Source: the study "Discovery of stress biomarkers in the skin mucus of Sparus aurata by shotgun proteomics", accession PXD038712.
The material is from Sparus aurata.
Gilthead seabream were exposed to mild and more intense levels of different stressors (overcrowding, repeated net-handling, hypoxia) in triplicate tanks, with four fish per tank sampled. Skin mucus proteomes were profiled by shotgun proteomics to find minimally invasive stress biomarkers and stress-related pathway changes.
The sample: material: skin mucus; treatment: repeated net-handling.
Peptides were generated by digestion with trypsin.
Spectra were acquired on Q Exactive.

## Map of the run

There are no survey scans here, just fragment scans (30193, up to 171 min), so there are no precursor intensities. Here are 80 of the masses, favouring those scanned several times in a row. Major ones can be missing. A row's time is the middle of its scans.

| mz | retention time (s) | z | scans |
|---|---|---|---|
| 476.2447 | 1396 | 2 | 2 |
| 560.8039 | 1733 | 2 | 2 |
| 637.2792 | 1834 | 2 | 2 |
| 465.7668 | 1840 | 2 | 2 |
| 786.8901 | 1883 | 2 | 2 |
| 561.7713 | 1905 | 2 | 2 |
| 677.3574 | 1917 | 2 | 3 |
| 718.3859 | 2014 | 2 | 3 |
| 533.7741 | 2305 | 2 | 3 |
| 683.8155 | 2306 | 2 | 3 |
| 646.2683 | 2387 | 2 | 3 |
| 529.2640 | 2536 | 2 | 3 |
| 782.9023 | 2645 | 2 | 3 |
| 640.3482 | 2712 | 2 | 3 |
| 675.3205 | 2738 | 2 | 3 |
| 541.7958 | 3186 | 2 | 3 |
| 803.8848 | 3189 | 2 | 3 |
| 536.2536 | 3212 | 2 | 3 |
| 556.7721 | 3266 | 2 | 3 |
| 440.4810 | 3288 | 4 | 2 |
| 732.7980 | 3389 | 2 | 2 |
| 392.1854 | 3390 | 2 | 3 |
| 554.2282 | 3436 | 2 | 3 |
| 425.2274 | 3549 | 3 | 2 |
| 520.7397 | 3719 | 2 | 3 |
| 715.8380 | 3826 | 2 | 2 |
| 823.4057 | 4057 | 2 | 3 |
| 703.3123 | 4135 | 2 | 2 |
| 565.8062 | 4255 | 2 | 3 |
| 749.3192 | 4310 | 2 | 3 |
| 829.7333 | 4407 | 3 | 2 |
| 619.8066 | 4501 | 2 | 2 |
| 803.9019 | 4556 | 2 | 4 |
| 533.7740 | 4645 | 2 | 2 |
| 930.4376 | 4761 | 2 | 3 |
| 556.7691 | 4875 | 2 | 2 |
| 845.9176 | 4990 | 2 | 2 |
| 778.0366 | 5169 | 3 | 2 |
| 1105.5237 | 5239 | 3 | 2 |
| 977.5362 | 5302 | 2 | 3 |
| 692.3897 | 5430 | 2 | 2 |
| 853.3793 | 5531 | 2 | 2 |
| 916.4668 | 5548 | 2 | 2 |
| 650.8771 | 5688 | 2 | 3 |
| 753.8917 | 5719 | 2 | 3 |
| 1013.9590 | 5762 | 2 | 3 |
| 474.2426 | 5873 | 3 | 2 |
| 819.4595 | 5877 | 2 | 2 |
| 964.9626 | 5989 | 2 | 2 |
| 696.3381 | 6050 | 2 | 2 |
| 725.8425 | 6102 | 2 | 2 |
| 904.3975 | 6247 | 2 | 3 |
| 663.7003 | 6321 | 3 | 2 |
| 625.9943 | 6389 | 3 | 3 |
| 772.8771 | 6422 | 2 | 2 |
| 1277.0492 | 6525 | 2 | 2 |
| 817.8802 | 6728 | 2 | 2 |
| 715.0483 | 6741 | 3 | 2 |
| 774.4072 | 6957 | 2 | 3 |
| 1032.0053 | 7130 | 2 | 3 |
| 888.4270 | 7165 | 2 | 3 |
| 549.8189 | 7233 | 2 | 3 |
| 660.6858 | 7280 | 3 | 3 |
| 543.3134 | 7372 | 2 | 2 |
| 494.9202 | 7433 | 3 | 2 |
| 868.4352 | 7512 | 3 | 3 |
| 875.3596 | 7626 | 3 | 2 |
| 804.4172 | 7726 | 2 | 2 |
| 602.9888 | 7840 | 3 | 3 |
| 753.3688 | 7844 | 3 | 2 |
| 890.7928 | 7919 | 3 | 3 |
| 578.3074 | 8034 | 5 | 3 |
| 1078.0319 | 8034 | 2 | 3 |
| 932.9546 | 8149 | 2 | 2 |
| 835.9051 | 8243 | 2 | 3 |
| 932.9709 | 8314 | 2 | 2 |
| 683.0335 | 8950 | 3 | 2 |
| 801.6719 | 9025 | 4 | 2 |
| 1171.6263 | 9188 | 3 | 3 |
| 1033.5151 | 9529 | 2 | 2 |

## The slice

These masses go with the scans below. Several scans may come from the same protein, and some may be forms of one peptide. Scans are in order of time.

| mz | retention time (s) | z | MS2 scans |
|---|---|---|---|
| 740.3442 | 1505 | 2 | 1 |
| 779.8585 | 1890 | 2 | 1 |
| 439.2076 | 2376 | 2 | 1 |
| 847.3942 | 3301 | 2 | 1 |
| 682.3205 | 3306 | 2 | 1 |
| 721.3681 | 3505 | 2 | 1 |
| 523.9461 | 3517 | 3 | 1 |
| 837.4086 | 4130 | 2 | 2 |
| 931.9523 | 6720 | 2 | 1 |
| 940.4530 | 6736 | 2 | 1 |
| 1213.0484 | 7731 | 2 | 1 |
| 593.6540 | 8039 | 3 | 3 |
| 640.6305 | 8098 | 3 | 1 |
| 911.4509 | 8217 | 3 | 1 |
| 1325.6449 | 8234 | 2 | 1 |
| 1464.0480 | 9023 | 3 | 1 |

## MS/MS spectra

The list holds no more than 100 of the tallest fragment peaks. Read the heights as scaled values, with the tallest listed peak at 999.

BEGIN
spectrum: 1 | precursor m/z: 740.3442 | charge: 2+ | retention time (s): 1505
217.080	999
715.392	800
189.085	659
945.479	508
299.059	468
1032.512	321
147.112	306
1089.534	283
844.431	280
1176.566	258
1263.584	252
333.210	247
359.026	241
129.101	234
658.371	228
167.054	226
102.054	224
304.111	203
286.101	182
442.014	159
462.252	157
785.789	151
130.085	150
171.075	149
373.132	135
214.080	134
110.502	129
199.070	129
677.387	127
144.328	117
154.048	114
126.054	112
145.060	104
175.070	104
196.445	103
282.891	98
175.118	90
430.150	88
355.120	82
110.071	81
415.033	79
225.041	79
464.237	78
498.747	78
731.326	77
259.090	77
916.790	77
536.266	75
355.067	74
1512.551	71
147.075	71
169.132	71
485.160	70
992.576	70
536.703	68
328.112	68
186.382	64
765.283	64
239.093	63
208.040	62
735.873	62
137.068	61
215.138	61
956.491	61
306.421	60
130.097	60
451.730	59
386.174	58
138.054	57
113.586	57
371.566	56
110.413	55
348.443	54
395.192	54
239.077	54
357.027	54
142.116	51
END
Best hit: SESSGSTEGPVESVK (99%)
Protein: Interleukin enhancer binding factor 3a (LOC115585485, A0A671XQJ5)
Peak labels:
ion	m/z
y1	147.112
y3	333.210
y4	462.252
y6	658.371
y7	715.392
y8	844.431
y9	945.479
y10	1032.512
y11	1089.534
y12	1176.566
y13	1263.584
b2	217.080
b3	304.111
b8	765.283
y1-H2O	129.101
y1-NH3	130.085
y9-H2O++	464.237
y11-H2O++	536.266
b2-H2O	199.070
b3-H2O	286.101
b4-H2O	373.132
b5-H2O	430.150
a2	189.085
prec-H2O++	731.326
internal SG	145.060
internal SS-CO	147.075
internal SS	175.070
immonium E	102.054

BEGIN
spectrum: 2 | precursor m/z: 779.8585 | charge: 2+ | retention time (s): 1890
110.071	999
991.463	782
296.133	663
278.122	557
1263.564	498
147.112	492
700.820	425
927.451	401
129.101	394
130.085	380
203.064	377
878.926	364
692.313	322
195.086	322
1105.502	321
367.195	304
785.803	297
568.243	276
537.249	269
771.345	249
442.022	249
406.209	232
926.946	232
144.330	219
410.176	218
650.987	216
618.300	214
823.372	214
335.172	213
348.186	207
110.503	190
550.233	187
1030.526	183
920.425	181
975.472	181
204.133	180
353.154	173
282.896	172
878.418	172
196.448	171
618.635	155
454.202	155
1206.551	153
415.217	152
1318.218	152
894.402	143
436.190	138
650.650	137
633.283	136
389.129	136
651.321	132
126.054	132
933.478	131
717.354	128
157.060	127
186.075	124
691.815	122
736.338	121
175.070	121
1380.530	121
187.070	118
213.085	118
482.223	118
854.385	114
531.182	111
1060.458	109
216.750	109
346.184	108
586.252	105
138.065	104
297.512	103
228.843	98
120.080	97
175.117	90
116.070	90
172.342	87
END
Best hit: SAHGTNPASAQMAGMK (99%)
Protein: Glycine cleavage system P protein (GLDC, A0A671UM37)
Peak labels:
ion	m/z
y1	147.112
y3	335.172
y4	406.209
y5	537.249
y10	991.463
y11	1105.502
y12	1206.551
y13	1263.564
y14++	700.820
b3	296.133
b4	353.154
b5	454.202
b6	568.243
b8	736.338
b10	894.402
y1-H2O	129.101
y1-NH3	130.085
y14-H2O++	691.815
b3-H2O	278.122
b5-H2O	436.190
b6-H2O	550.233
prec-NH3++	771.345
internal HG	195.086
internal HGTN	410.176
immonium H	110.071

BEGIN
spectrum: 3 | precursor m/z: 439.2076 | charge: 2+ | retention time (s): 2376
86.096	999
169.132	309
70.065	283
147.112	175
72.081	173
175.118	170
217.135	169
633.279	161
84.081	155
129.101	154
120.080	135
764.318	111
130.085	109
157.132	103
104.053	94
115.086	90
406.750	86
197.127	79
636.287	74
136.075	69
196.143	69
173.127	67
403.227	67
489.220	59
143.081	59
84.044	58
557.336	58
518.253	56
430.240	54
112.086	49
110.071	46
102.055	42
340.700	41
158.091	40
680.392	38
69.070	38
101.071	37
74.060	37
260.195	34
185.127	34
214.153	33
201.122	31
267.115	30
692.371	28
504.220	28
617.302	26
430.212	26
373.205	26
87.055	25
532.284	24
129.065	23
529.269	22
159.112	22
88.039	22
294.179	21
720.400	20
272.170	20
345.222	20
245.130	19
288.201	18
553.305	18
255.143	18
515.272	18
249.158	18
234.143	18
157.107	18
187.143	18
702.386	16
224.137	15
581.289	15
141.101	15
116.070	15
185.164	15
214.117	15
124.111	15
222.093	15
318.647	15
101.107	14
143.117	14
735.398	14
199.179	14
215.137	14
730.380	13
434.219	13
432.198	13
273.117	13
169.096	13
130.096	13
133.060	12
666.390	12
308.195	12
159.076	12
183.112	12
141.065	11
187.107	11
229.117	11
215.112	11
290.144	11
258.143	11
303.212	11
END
Best hit: IMDDLDR (99%)
Protein: Alanine--tRNA ligase (AARS, A0A671VHR4)
Peak labels:
ion	m/z
y1	175.118
y2	290.144
y3	403.227
y4	518.253
y5	633.279
y6	764.318
b2	245.130
y1-H2O	157.107
y1-NH3	158.091
y2-NH3	273.117
a2	217.135
immonium L/I	86.096
immonium D	88.039
immonium M	104.053
immonium R-NH3	112.086

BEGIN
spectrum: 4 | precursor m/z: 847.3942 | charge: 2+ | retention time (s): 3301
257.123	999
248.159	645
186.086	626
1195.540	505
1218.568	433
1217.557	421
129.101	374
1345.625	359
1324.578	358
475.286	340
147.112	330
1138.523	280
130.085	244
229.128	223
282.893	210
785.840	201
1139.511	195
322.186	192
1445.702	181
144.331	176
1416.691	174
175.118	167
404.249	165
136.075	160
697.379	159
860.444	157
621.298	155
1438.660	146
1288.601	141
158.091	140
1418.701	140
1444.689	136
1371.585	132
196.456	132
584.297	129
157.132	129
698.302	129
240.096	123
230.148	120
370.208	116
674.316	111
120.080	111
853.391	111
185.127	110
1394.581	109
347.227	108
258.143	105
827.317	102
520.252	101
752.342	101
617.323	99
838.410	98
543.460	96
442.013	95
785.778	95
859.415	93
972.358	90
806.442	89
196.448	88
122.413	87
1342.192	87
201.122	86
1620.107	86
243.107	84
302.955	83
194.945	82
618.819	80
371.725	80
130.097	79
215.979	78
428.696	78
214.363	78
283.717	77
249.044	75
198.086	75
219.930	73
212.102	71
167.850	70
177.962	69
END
Best hit: NAAIEGPSTTMTQNMK (99%)
Protein: Phosphatidylinositol-4-phosphate 5-kinase, type I, alpha, a (LOC115579165, A0A671VZU5)
Peak labels:
ion	m/z
y1	147.112
y4	520.252
y5	621.298
y6	752.342
y7	853.391
y10	1138.523
y11	1195.540
y12	1324.578
b2	186.086
b3	257.123
b4	370.208
y1-H2O	129.101
y1-NH3	130.085
b3-NH3	240.096
a2	158.091
a3	229.128

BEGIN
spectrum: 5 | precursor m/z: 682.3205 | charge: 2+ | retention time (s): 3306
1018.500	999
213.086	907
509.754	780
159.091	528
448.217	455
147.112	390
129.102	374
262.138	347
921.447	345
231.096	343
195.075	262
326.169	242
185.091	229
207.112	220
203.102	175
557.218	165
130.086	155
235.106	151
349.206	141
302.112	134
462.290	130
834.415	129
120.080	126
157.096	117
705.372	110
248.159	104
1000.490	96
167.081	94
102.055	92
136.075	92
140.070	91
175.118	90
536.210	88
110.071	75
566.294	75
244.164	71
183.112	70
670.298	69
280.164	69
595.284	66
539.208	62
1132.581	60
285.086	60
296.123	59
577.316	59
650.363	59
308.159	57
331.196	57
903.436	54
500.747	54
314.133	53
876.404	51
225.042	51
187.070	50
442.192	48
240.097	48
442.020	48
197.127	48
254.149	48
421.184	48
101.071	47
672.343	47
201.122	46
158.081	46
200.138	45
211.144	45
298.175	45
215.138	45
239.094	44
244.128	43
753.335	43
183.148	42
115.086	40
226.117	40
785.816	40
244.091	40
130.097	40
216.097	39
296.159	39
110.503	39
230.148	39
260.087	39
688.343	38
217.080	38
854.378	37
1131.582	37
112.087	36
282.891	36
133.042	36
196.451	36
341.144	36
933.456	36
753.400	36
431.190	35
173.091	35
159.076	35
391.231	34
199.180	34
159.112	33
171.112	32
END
Best hit: TADSISDGDLVDR (45%)
Protein: Replication factor C subunit 1 (RFC1, A0A671TF91), if the peptide is right
Peak labels:
ion	m/z
y1	175.118
y8	876.404
b2	173.091
immonium R-NH3	112.087
Likely co-fragmented peptide: ETLPSEQDLTTK, 2+, precursor 681.34. Ions: y1 147.112, b2 231.096, y2 248.159, y3 349.206, y4 462.290, y5 577.316, y7 834.415, y8 921.447, y9 1018.500, y10 1131.582

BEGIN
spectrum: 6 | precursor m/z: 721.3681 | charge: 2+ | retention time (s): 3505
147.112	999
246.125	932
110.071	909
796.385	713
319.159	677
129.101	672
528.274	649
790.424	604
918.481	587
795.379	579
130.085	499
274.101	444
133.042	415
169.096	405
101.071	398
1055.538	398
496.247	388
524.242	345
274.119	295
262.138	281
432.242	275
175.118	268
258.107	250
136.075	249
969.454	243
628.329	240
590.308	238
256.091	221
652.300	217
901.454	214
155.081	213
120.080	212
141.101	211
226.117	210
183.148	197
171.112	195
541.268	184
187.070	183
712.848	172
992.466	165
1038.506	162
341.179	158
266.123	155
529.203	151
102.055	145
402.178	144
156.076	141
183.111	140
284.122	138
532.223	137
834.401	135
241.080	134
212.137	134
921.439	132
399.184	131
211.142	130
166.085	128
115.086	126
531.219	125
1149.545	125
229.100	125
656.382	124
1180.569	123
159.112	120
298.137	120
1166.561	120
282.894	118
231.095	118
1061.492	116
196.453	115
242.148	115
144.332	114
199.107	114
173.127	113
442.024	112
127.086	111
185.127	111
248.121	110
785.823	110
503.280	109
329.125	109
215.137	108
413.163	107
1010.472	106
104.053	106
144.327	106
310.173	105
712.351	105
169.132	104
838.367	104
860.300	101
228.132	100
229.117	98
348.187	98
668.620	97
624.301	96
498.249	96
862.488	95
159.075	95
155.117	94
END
Best hit: ADSLHQSLSALGDK (99%)
Protein: Alanine--tRNA ligase (AARS, A0A671VHR4)
Peak labels:
ion	m/z
y1	147.112
y2	262.138
y3	319.159
y4	432.242
y5	503.280
y6	590.308
y8	790.424
y9	918.481
y10	1055.538
y10++	528.274
y12++	628.329
b2	187.070
b3	274.101
b5	524.242
b6	652.300
y1-H2O	129.101
y1-NH3	130.085
y9-NH3	901.454
y10-NH3	1038.506
b3-H2O	256.091
b8-H2O	834.401
b9-H2O	921.439
b10-H2O	992.466
a2	159.075
a5	496.247
a6	624.301
prec-H2O++	712.351
prec-NH3++	712.848
internal LG	171.112
internal AL	185.127
internal ALG	242.148
internal HQ	266.123
immonium Q	101.071
immonium H	110.071
Likely co-fragmented peptide: C[Carbamidomethyl]LQEIPAETSYK, 2+, precursor 719.84. Ions: b2 274.119, y2 310.173, b3 402.178, y4 498.249, b4 531.219, y7 795.379

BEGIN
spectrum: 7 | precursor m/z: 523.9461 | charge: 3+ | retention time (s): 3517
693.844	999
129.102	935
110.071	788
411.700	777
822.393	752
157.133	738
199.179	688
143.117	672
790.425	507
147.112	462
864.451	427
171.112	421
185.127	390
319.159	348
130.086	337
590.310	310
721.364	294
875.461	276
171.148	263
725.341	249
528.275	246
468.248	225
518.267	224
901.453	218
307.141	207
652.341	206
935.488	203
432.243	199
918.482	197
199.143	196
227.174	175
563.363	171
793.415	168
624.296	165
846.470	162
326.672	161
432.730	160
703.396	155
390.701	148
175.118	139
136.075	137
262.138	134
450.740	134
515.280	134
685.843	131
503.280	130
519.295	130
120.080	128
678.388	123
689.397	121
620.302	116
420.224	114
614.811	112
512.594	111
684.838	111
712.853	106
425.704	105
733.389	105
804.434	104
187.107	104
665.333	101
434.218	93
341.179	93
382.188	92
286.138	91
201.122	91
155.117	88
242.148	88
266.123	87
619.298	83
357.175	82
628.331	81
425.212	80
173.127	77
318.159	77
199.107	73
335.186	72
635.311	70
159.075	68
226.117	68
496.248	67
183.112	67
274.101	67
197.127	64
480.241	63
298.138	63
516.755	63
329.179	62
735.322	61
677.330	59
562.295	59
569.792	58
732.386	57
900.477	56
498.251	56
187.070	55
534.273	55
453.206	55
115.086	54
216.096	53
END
Compared with scan 6, the neutral mass is about 128.09 Da heavier. Shared peaks include that scan's y3, y4, y5, y6, y8, y9, y10++ and y12++. Moved by the same mass: scan 6's b5 to 652.341 (b6 here).
Best hit: KADSLHQSLSALGDK (99%)
Protein: Alanine--tRNA ligase (AARS, A0A671VHR4)
Peak labels:
ion	m/z
y1	147.112
y2	262.138
y3	319.159
y4	432.243
y5	503.280
y6	590.310
y7	703.396
y8	790.425
y9	918.482
y10++	528.275
y12++	628.331
y13++	685.843
y14++	721.364
b5	515.280
b6	652.341
b6++	326.672
b7++	390.701
b8++	434.218
b10++	534.273
b11++	569.792
y1-H2O	129.102
y1-NH3	130.086
y9-H2O	900.477
y9-NH3	901.453
y9-H2O++	450.740
y13-NH3++	677.330
y14-NH3++	712.853
b2-NH3	183.112
b3-NH3	298.138
b5-NH3	498.251
b6-NH3	635.311
b6-NH3++	318.159
b7-NH3++	382.188
b8-H2O++	425.212
b8-NH3++	425.704
prec-NH3+++	518.267
internal ALG	242.148
internal ADS	274.101
internal LGD	286.138
internal QSL	329.179
internal ALGD	357.175
internal DSLH	453.206
immonium H	110.071

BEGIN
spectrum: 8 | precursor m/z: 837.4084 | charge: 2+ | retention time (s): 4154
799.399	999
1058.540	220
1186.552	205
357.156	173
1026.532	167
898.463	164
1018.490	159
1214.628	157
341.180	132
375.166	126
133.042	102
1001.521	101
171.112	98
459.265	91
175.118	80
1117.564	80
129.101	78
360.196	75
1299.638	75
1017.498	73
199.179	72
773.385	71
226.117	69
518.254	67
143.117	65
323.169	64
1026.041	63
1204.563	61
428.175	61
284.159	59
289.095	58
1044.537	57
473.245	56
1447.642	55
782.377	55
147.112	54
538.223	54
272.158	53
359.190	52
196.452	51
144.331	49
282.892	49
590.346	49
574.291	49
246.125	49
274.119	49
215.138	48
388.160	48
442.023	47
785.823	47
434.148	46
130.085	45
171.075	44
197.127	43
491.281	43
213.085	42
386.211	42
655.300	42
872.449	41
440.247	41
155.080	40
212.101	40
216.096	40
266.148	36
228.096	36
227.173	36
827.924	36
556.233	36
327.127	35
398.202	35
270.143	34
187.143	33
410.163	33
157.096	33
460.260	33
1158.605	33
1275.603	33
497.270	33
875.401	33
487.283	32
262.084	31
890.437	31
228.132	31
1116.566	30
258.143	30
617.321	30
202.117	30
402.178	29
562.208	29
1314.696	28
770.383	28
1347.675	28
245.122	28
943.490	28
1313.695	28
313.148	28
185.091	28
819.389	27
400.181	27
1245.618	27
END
Best hit: ITC[Carbamidomethyl]LC[Carbamidomethyl]QVPQDVANR (99%)
Protein: Alanine--tRNA ligase (AARS, A0A671VHR4)
Peak labels:
ion	m/z
y1	175.118
y3	360.196
y4	459.265
y5	574.291
y7	799.399
y8	898.463
y9	1026.532
y10	1186.552
y11	1299.638
b2	215.138
b3	375.166
b7	875.401
y7-NH3	782.377
b2-H2O	197.127
b3-H2O	357.156
a2	187.143
internal C[Carbamidomethyl]QV	388.160
internal DVAN	400.181
internal LC[Carbamidomethyl]Q	402.178
internal C[Carbamidomethyl]LC[Carbamidomethyl]	434.148
internal C[Carbamidomethyl]LC[Carbamidomethyl]Q	562.208
immonium C(cam)	133.042
Likely co-fragmented peptide: AVTSVGVGPANEVSGSIK, 2+, precursor 836.45. Ions: y1 147.112, b2 171.112, b3 272.158, b4 359.190, y5 491.281, y6 590.346, y10 1001.521, y11 1058.540, y13 1214.628, y14 1313.695

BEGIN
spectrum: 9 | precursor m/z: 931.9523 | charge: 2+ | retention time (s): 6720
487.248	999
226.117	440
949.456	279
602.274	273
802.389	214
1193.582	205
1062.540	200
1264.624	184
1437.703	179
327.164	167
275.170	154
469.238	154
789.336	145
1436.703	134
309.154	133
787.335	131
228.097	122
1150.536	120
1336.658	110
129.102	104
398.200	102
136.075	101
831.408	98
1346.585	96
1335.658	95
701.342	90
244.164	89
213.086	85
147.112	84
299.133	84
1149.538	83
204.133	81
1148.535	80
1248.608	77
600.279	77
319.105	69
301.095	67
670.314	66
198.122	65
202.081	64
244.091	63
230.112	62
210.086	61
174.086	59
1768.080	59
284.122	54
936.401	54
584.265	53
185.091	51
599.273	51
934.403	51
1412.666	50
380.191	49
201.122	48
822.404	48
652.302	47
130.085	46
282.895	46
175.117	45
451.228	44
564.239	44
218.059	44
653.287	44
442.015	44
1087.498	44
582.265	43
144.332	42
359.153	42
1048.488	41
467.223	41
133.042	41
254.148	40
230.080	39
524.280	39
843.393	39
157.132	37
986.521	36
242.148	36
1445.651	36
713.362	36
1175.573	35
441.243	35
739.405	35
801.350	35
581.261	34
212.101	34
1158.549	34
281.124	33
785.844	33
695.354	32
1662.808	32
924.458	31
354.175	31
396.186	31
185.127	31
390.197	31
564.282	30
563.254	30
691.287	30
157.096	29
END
Best hit: NSPQTAAMLFTVDPDAGK (99%)
Protein: Alanine--tRNA ligase (AARS, A0A671VHR4)
Peak labels:
ion	m/z
y1	147.112
y2	204.133
y3	275.170
y4	390.197
y5	487.248
y6	602.274
y7	701.342
y8	802.389
y9	949.456
y10	1062.540
y11	1193.582
y12	1264.624
y13	1335.658
y14	1436.703
y16++	831.408
b2	202.081
b3	299.133
b6	599.273
b7	670.314
b8	801.350
y1-H2O	129.102
y1-NH3	130.085
y5-H2O	469.238
y6-H2O	584.265
y11-H2O	1175.573
y16-H2O++	822.404
b3-H2O	281.124
b6-H2O	581.261
b7-H2O	652.302
b7-NH3	653.287
a2	174.086
internal SP-CO	157.096
internal SP	185.091
internal PQ-CO	198.122
internal TV	201.122
internal QT-H2O	212.101
internal DP	213.086
internal PQ	226.117
internal QT	230.112
internal DAG	244.091
internal PDA	284.122
internal PQT-H2O	309.154
internal PQT	327.164
internal PQTA	398.200
internal PQTAAM	600.279
y13 M+1	1336.658
y14 M+1	1437.703

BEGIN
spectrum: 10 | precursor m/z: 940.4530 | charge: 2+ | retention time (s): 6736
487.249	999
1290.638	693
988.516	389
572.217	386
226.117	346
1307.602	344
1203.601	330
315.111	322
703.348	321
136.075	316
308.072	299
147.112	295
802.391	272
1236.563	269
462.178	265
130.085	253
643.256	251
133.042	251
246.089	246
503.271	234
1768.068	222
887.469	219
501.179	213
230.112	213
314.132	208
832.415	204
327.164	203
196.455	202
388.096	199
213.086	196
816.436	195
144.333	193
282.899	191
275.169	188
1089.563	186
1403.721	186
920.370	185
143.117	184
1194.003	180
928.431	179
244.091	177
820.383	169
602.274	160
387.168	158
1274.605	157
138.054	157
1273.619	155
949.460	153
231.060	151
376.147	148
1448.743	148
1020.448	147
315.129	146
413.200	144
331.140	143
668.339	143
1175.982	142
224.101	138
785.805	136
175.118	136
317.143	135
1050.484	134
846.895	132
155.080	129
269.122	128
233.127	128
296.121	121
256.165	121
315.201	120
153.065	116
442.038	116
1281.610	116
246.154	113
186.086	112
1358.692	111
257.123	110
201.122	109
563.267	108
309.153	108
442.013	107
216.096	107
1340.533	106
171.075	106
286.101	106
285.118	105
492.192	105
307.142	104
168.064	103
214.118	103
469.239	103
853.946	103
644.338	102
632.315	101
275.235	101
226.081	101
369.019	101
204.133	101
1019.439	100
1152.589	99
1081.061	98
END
Best hit: NSPQTAAM[Oxidation]LFTVDPDAGK selected as M+1 (80%); alternatively NSP[Oxidation]QTAAMLFTVDPDAGK selected as M+1 (5%)
Protein: Alanine--tRNA ligase (AARS, A0A671VHR4)
Peak labels for the first candidate:
ion	m/z
y1	147.112
y2	204.133
y3	275.169
y5	487.249
y6	602.274
y8	802.391
y9	949.460
y1-NH3	130.085
y5-H2O	469.239

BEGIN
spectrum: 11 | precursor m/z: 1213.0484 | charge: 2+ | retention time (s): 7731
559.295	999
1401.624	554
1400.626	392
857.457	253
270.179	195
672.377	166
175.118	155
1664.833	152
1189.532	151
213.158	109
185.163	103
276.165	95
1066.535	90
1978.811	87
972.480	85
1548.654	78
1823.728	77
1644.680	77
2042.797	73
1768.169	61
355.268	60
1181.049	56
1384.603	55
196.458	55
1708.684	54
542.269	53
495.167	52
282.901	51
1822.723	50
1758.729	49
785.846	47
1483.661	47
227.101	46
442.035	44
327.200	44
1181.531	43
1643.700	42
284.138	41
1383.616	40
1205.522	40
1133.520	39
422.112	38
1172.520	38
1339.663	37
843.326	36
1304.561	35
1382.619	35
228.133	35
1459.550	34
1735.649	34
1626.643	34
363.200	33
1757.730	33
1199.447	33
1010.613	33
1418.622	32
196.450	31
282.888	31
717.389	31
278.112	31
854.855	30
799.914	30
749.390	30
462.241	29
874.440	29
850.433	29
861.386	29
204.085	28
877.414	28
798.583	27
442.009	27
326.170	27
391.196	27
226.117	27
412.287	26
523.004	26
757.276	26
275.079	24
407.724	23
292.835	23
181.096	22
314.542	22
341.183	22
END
Best hit: no peptide assigned

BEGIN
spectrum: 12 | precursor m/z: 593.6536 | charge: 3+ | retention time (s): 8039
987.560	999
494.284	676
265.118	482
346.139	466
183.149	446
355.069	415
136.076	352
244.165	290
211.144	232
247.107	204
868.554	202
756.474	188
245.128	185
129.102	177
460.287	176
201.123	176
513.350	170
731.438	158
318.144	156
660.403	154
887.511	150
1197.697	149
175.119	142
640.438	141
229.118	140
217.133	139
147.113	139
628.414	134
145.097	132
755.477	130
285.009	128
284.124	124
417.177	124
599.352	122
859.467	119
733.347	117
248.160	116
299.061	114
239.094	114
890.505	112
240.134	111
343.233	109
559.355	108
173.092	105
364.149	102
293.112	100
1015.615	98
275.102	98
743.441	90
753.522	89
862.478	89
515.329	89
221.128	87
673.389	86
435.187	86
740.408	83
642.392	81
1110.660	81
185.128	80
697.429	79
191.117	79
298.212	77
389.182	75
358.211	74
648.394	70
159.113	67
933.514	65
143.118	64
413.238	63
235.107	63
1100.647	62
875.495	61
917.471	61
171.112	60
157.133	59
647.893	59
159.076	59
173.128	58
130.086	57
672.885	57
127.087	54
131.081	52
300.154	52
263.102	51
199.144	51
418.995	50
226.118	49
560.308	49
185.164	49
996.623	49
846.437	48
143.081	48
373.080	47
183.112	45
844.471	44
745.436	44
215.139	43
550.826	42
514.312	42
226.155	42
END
Best hit: EYAAFPLPFIRPETK (99%)
Protein: Glycine cleavage system P protein (GLDC, A0A671UM37)
Peak labels:
ion	m/z
y1	147.113
y2	248.160
y6	743.441
y7	890.505
y8	987.560
y8++	494.284
y9	1100.647
y9++	550.826
y10	1197.697
y10++	599.352
y11++	672.885
b2	293.112
b3	364.149
b4	435.187
y1-H2O	129.102
y1-NH3	130.086
y4-NH3++	229.118
b2-H2O	275.102
b3-H2O	346.139
b4-H2O	417.177
a2	265.118
internal FPL	358.211
internal PFIR	514.312
internal PFIRPE	740.408
immonium Y	136.076
y11++ M+1	673.389

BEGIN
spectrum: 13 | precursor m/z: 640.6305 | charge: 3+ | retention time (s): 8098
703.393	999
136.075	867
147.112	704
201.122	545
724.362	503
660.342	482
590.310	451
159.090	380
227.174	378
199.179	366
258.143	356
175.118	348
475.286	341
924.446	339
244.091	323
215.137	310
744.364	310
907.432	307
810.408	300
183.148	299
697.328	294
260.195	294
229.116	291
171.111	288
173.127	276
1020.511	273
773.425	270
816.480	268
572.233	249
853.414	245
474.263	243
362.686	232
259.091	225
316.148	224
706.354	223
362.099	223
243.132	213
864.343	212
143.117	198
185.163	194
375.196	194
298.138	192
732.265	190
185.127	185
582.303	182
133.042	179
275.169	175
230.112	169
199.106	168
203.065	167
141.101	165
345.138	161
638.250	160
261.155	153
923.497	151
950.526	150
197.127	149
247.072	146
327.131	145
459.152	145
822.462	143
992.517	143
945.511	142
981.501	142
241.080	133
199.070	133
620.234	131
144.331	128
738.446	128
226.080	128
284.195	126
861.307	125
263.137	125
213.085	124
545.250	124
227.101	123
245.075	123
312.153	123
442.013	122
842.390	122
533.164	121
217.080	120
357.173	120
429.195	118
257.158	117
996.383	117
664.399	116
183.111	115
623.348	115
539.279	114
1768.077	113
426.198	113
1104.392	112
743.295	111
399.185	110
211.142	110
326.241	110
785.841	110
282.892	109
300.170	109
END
Best hit: MDDPLC[Carbamidomethyl]ENEILDSLQK (99%)
Protein: Glycine cleavage system P protein (GLDC, A0A671UM37)
Peak labels:
ion	m/z
y1	147.112
y2	275.169
y4	475.286
y5	590.310
y6	703.393
y7	816.480
y8	945.511
b2	247.072
b3	362.099
b4	459.152
b5	572.233
b6	732.265
b7	861.307
b9	1104.392
y2-H2O	257.158
y2-NH3	258.143
internal LDS-H2O	298.138
internal LDS	316.148
internal NEI	357.173
internal C[Carbamidomethyl]ENE	533.164
internal PLC[Carbamidomethyl]ENE	743.295
immonium C(cam)	133.042

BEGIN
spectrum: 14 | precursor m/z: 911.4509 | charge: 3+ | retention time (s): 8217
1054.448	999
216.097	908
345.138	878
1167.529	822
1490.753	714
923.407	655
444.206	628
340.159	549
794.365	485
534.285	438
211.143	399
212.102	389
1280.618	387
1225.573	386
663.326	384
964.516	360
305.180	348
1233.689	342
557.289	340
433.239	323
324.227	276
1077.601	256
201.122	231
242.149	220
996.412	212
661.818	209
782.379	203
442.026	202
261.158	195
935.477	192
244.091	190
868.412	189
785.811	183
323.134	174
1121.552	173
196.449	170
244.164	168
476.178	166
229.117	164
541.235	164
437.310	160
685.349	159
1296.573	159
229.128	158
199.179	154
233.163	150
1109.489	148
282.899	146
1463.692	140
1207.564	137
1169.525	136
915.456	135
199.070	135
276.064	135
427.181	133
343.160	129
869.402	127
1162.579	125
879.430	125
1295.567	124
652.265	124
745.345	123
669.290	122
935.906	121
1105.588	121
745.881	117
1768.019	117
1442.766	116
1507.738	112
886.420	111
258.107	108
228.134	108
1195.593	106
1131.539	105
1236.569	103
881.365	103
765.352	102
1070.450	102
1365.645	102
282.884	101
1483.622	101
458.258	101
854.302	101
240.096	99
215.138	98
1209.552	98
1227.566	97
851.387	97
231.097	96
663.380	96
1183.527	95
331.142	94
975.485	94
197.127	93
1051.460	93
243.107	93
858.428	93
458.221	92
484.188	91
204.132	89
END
Best hit: TNEVIQSNP[Oxidation]NQPLLIMEMETGASAK selected as M+1 (80%); alternatively TNEVIQSNPNQP[Oxidation]LLIMEMETGASAK selected as M+1 (20%)
Protein: Alanine--tRNA ligase (AARS, A0A671VHR4)
Peak labels for the first candidate:
ion	m/z
y3	305.180
y5	433.239
y6	534.285
y7	663.326
y8	794.365
y9	923.407
y10	1054.448
y11	1167.529
y12	1280.618
y14	1490.753
y14++	745.881
b2	216.097
b3	345.138
b4	444.206
b5	557.289
b6	685.349
b8	886.420
y2-NH3	201.122
b2-NH3	199.070
b4-NH3	427.181
b8-H2O	868.412
b8-NH3	869.402
a8	858.428
internal PL	211.143
internal EV	229.117
internal ET	231.097
internal IQ	242.149
internal NQ	243.107
internal NE	244.091
internal PLL	324.227
internal NQP	340.159
internal NEV	343.160
internal PLLI	437.310

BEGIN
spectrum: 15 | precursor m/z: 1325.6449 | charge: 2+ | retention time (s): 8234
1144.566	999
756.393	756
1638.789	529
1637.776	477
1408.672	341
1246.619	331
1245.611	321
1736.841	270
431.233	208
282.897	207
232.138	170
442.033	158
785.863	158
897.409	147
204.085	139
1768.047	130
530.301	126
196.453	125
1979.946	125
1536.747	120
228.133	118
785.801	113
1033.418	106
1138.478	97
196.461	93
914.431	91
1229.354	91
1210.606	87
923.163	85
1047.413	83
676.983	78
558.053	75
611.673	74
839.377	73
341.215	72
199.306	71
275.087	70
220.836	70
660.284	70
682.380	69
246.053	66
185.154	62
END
Best hit: NLLENSGWVTQYTPYQPEVAQGR (99%)
Protein: Glycine cleavage system P protein (GLDC, A0A671UM37)
Peak labels:
ion	m/z
y2	232.138
y4	431.233
y5	530.301
y7	756.393
y10	1144.566
y11	1245.611
y12	1408.672
y14	1637.776
y15	1736.841
y17	1979.946
b2	228.133
b3	341.215
b8	914.431
b8-NH3	897.409
y11 M+1	1246.619
y14 M+1	1638.789

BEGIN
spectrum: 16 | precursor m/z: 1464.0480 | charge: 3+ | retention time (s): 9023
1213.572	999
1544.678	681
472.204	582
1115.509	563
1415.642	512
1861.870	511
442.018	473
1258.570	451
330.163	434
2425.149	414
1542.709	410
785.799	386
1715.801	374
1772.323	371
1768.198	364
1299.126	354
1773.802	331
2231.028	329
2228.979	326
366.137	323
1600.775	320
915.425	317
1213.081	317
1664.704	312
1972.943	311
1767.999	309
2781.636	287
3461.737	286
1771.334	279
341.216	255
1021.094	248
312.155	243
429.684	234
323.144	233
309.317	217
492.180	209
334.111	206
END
Best hit: LESLLNYQTMIC[Carbamidomethyl]DITGLPVANASLLDEGTAAAEAMQLC[Carbamidomethyl]HR (60%)
Protein: Glycine cleavage system P protein (GLDC, A0A671UM37), if the peptide is right
Peak labels:
ion	m/z
y3	472.204
y7	915.425
y9	1115.509
y13	1415.642
y14	1544.678
y18	1972.943
y23	2425.149
y23++	1213.081
y29++	1542.709
b3	330.163
b3-H2O	312.155
internal LLN	341.216

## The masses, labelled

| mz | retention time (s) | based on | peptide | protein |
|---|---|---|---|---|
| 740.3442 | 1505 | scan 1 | SESSGSTEGPVESVK | Interleukin enhancer binding factor 3a (A0A671XQJ5) |
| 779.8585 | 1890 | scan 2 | SAHGTNPASAQMAGMK | GLDC |
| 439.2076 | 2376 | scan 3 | IMDDLDR | AARS |
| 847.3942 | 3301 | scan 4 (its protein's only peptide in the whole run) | NAAIEGPSTTMTQNMK | Phosphatidylinositol-4-phosphate 5-kinase, type I, alpha, a (A0A671VZU5) (rests on one peptide) |
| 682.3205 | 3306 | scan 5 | TADSISDGDLVDR (only a guess) | RFC1, if the peptide is right |
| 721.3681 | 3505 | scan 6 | ADSLHQSLSALGDK | AARS |
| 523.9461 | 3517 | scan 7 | KADSLHQSLSALGDK | AARS |
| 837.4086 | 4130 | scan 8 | ITC[Carbamidomethyl]LC[Carbamidomethyl]QVPQDVANR | AARS |
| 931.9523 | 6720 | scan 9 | NSPQTAAMLFTVDPDAGK | AARS |
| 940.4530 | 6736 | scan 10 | NSPQTAAM[Oxidation]LFTVDPDAGK selected as M+1 (site uncertain) | AARS |
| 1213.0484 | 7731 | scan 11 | unassigned | - |
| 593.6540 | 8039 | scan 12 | EYAAFPLPFIRPETK | GLDC |
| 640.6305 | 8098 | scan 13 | MDDPLC[Carbamidomethyl]ENEILDSLQK | GLDC |
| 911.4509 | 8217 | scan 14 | TNEVIQSNP[Oxidation]NQPLLIMEMETGASAK selected as M+1 (site uncertain) | AARS |
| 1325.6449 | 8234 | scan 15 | NLLENSGWVTQYTPYQPEVAQGR | GLDC |
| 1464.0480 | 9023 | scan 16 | LESLLNYQTMIC[Carbamidomethyl]DITGLPVANASLLDEGTAAAEAMQLC[Carbamidomethyl]HR (uncertain) | GLDC, if the peptide is right |

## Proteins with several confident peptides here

- Scans 2, 12, 13 and 15: 4 peptides of Glycine cleavage system P protein (GLDC, A0A671UM37). These scans cover residues 106-121, 149-171, 648-663 and 966-980 of its 1018 residues. Scan 16 may belong here too.
- Scans 3, 6, 7, 8, 9, 10 and 14: 6 peptides of Alanine--tRNA ligase (AARS, A0A671VHR4). These scans cover residues 774-788, 833-839, 853-877 and 889-920 of its 974 residues.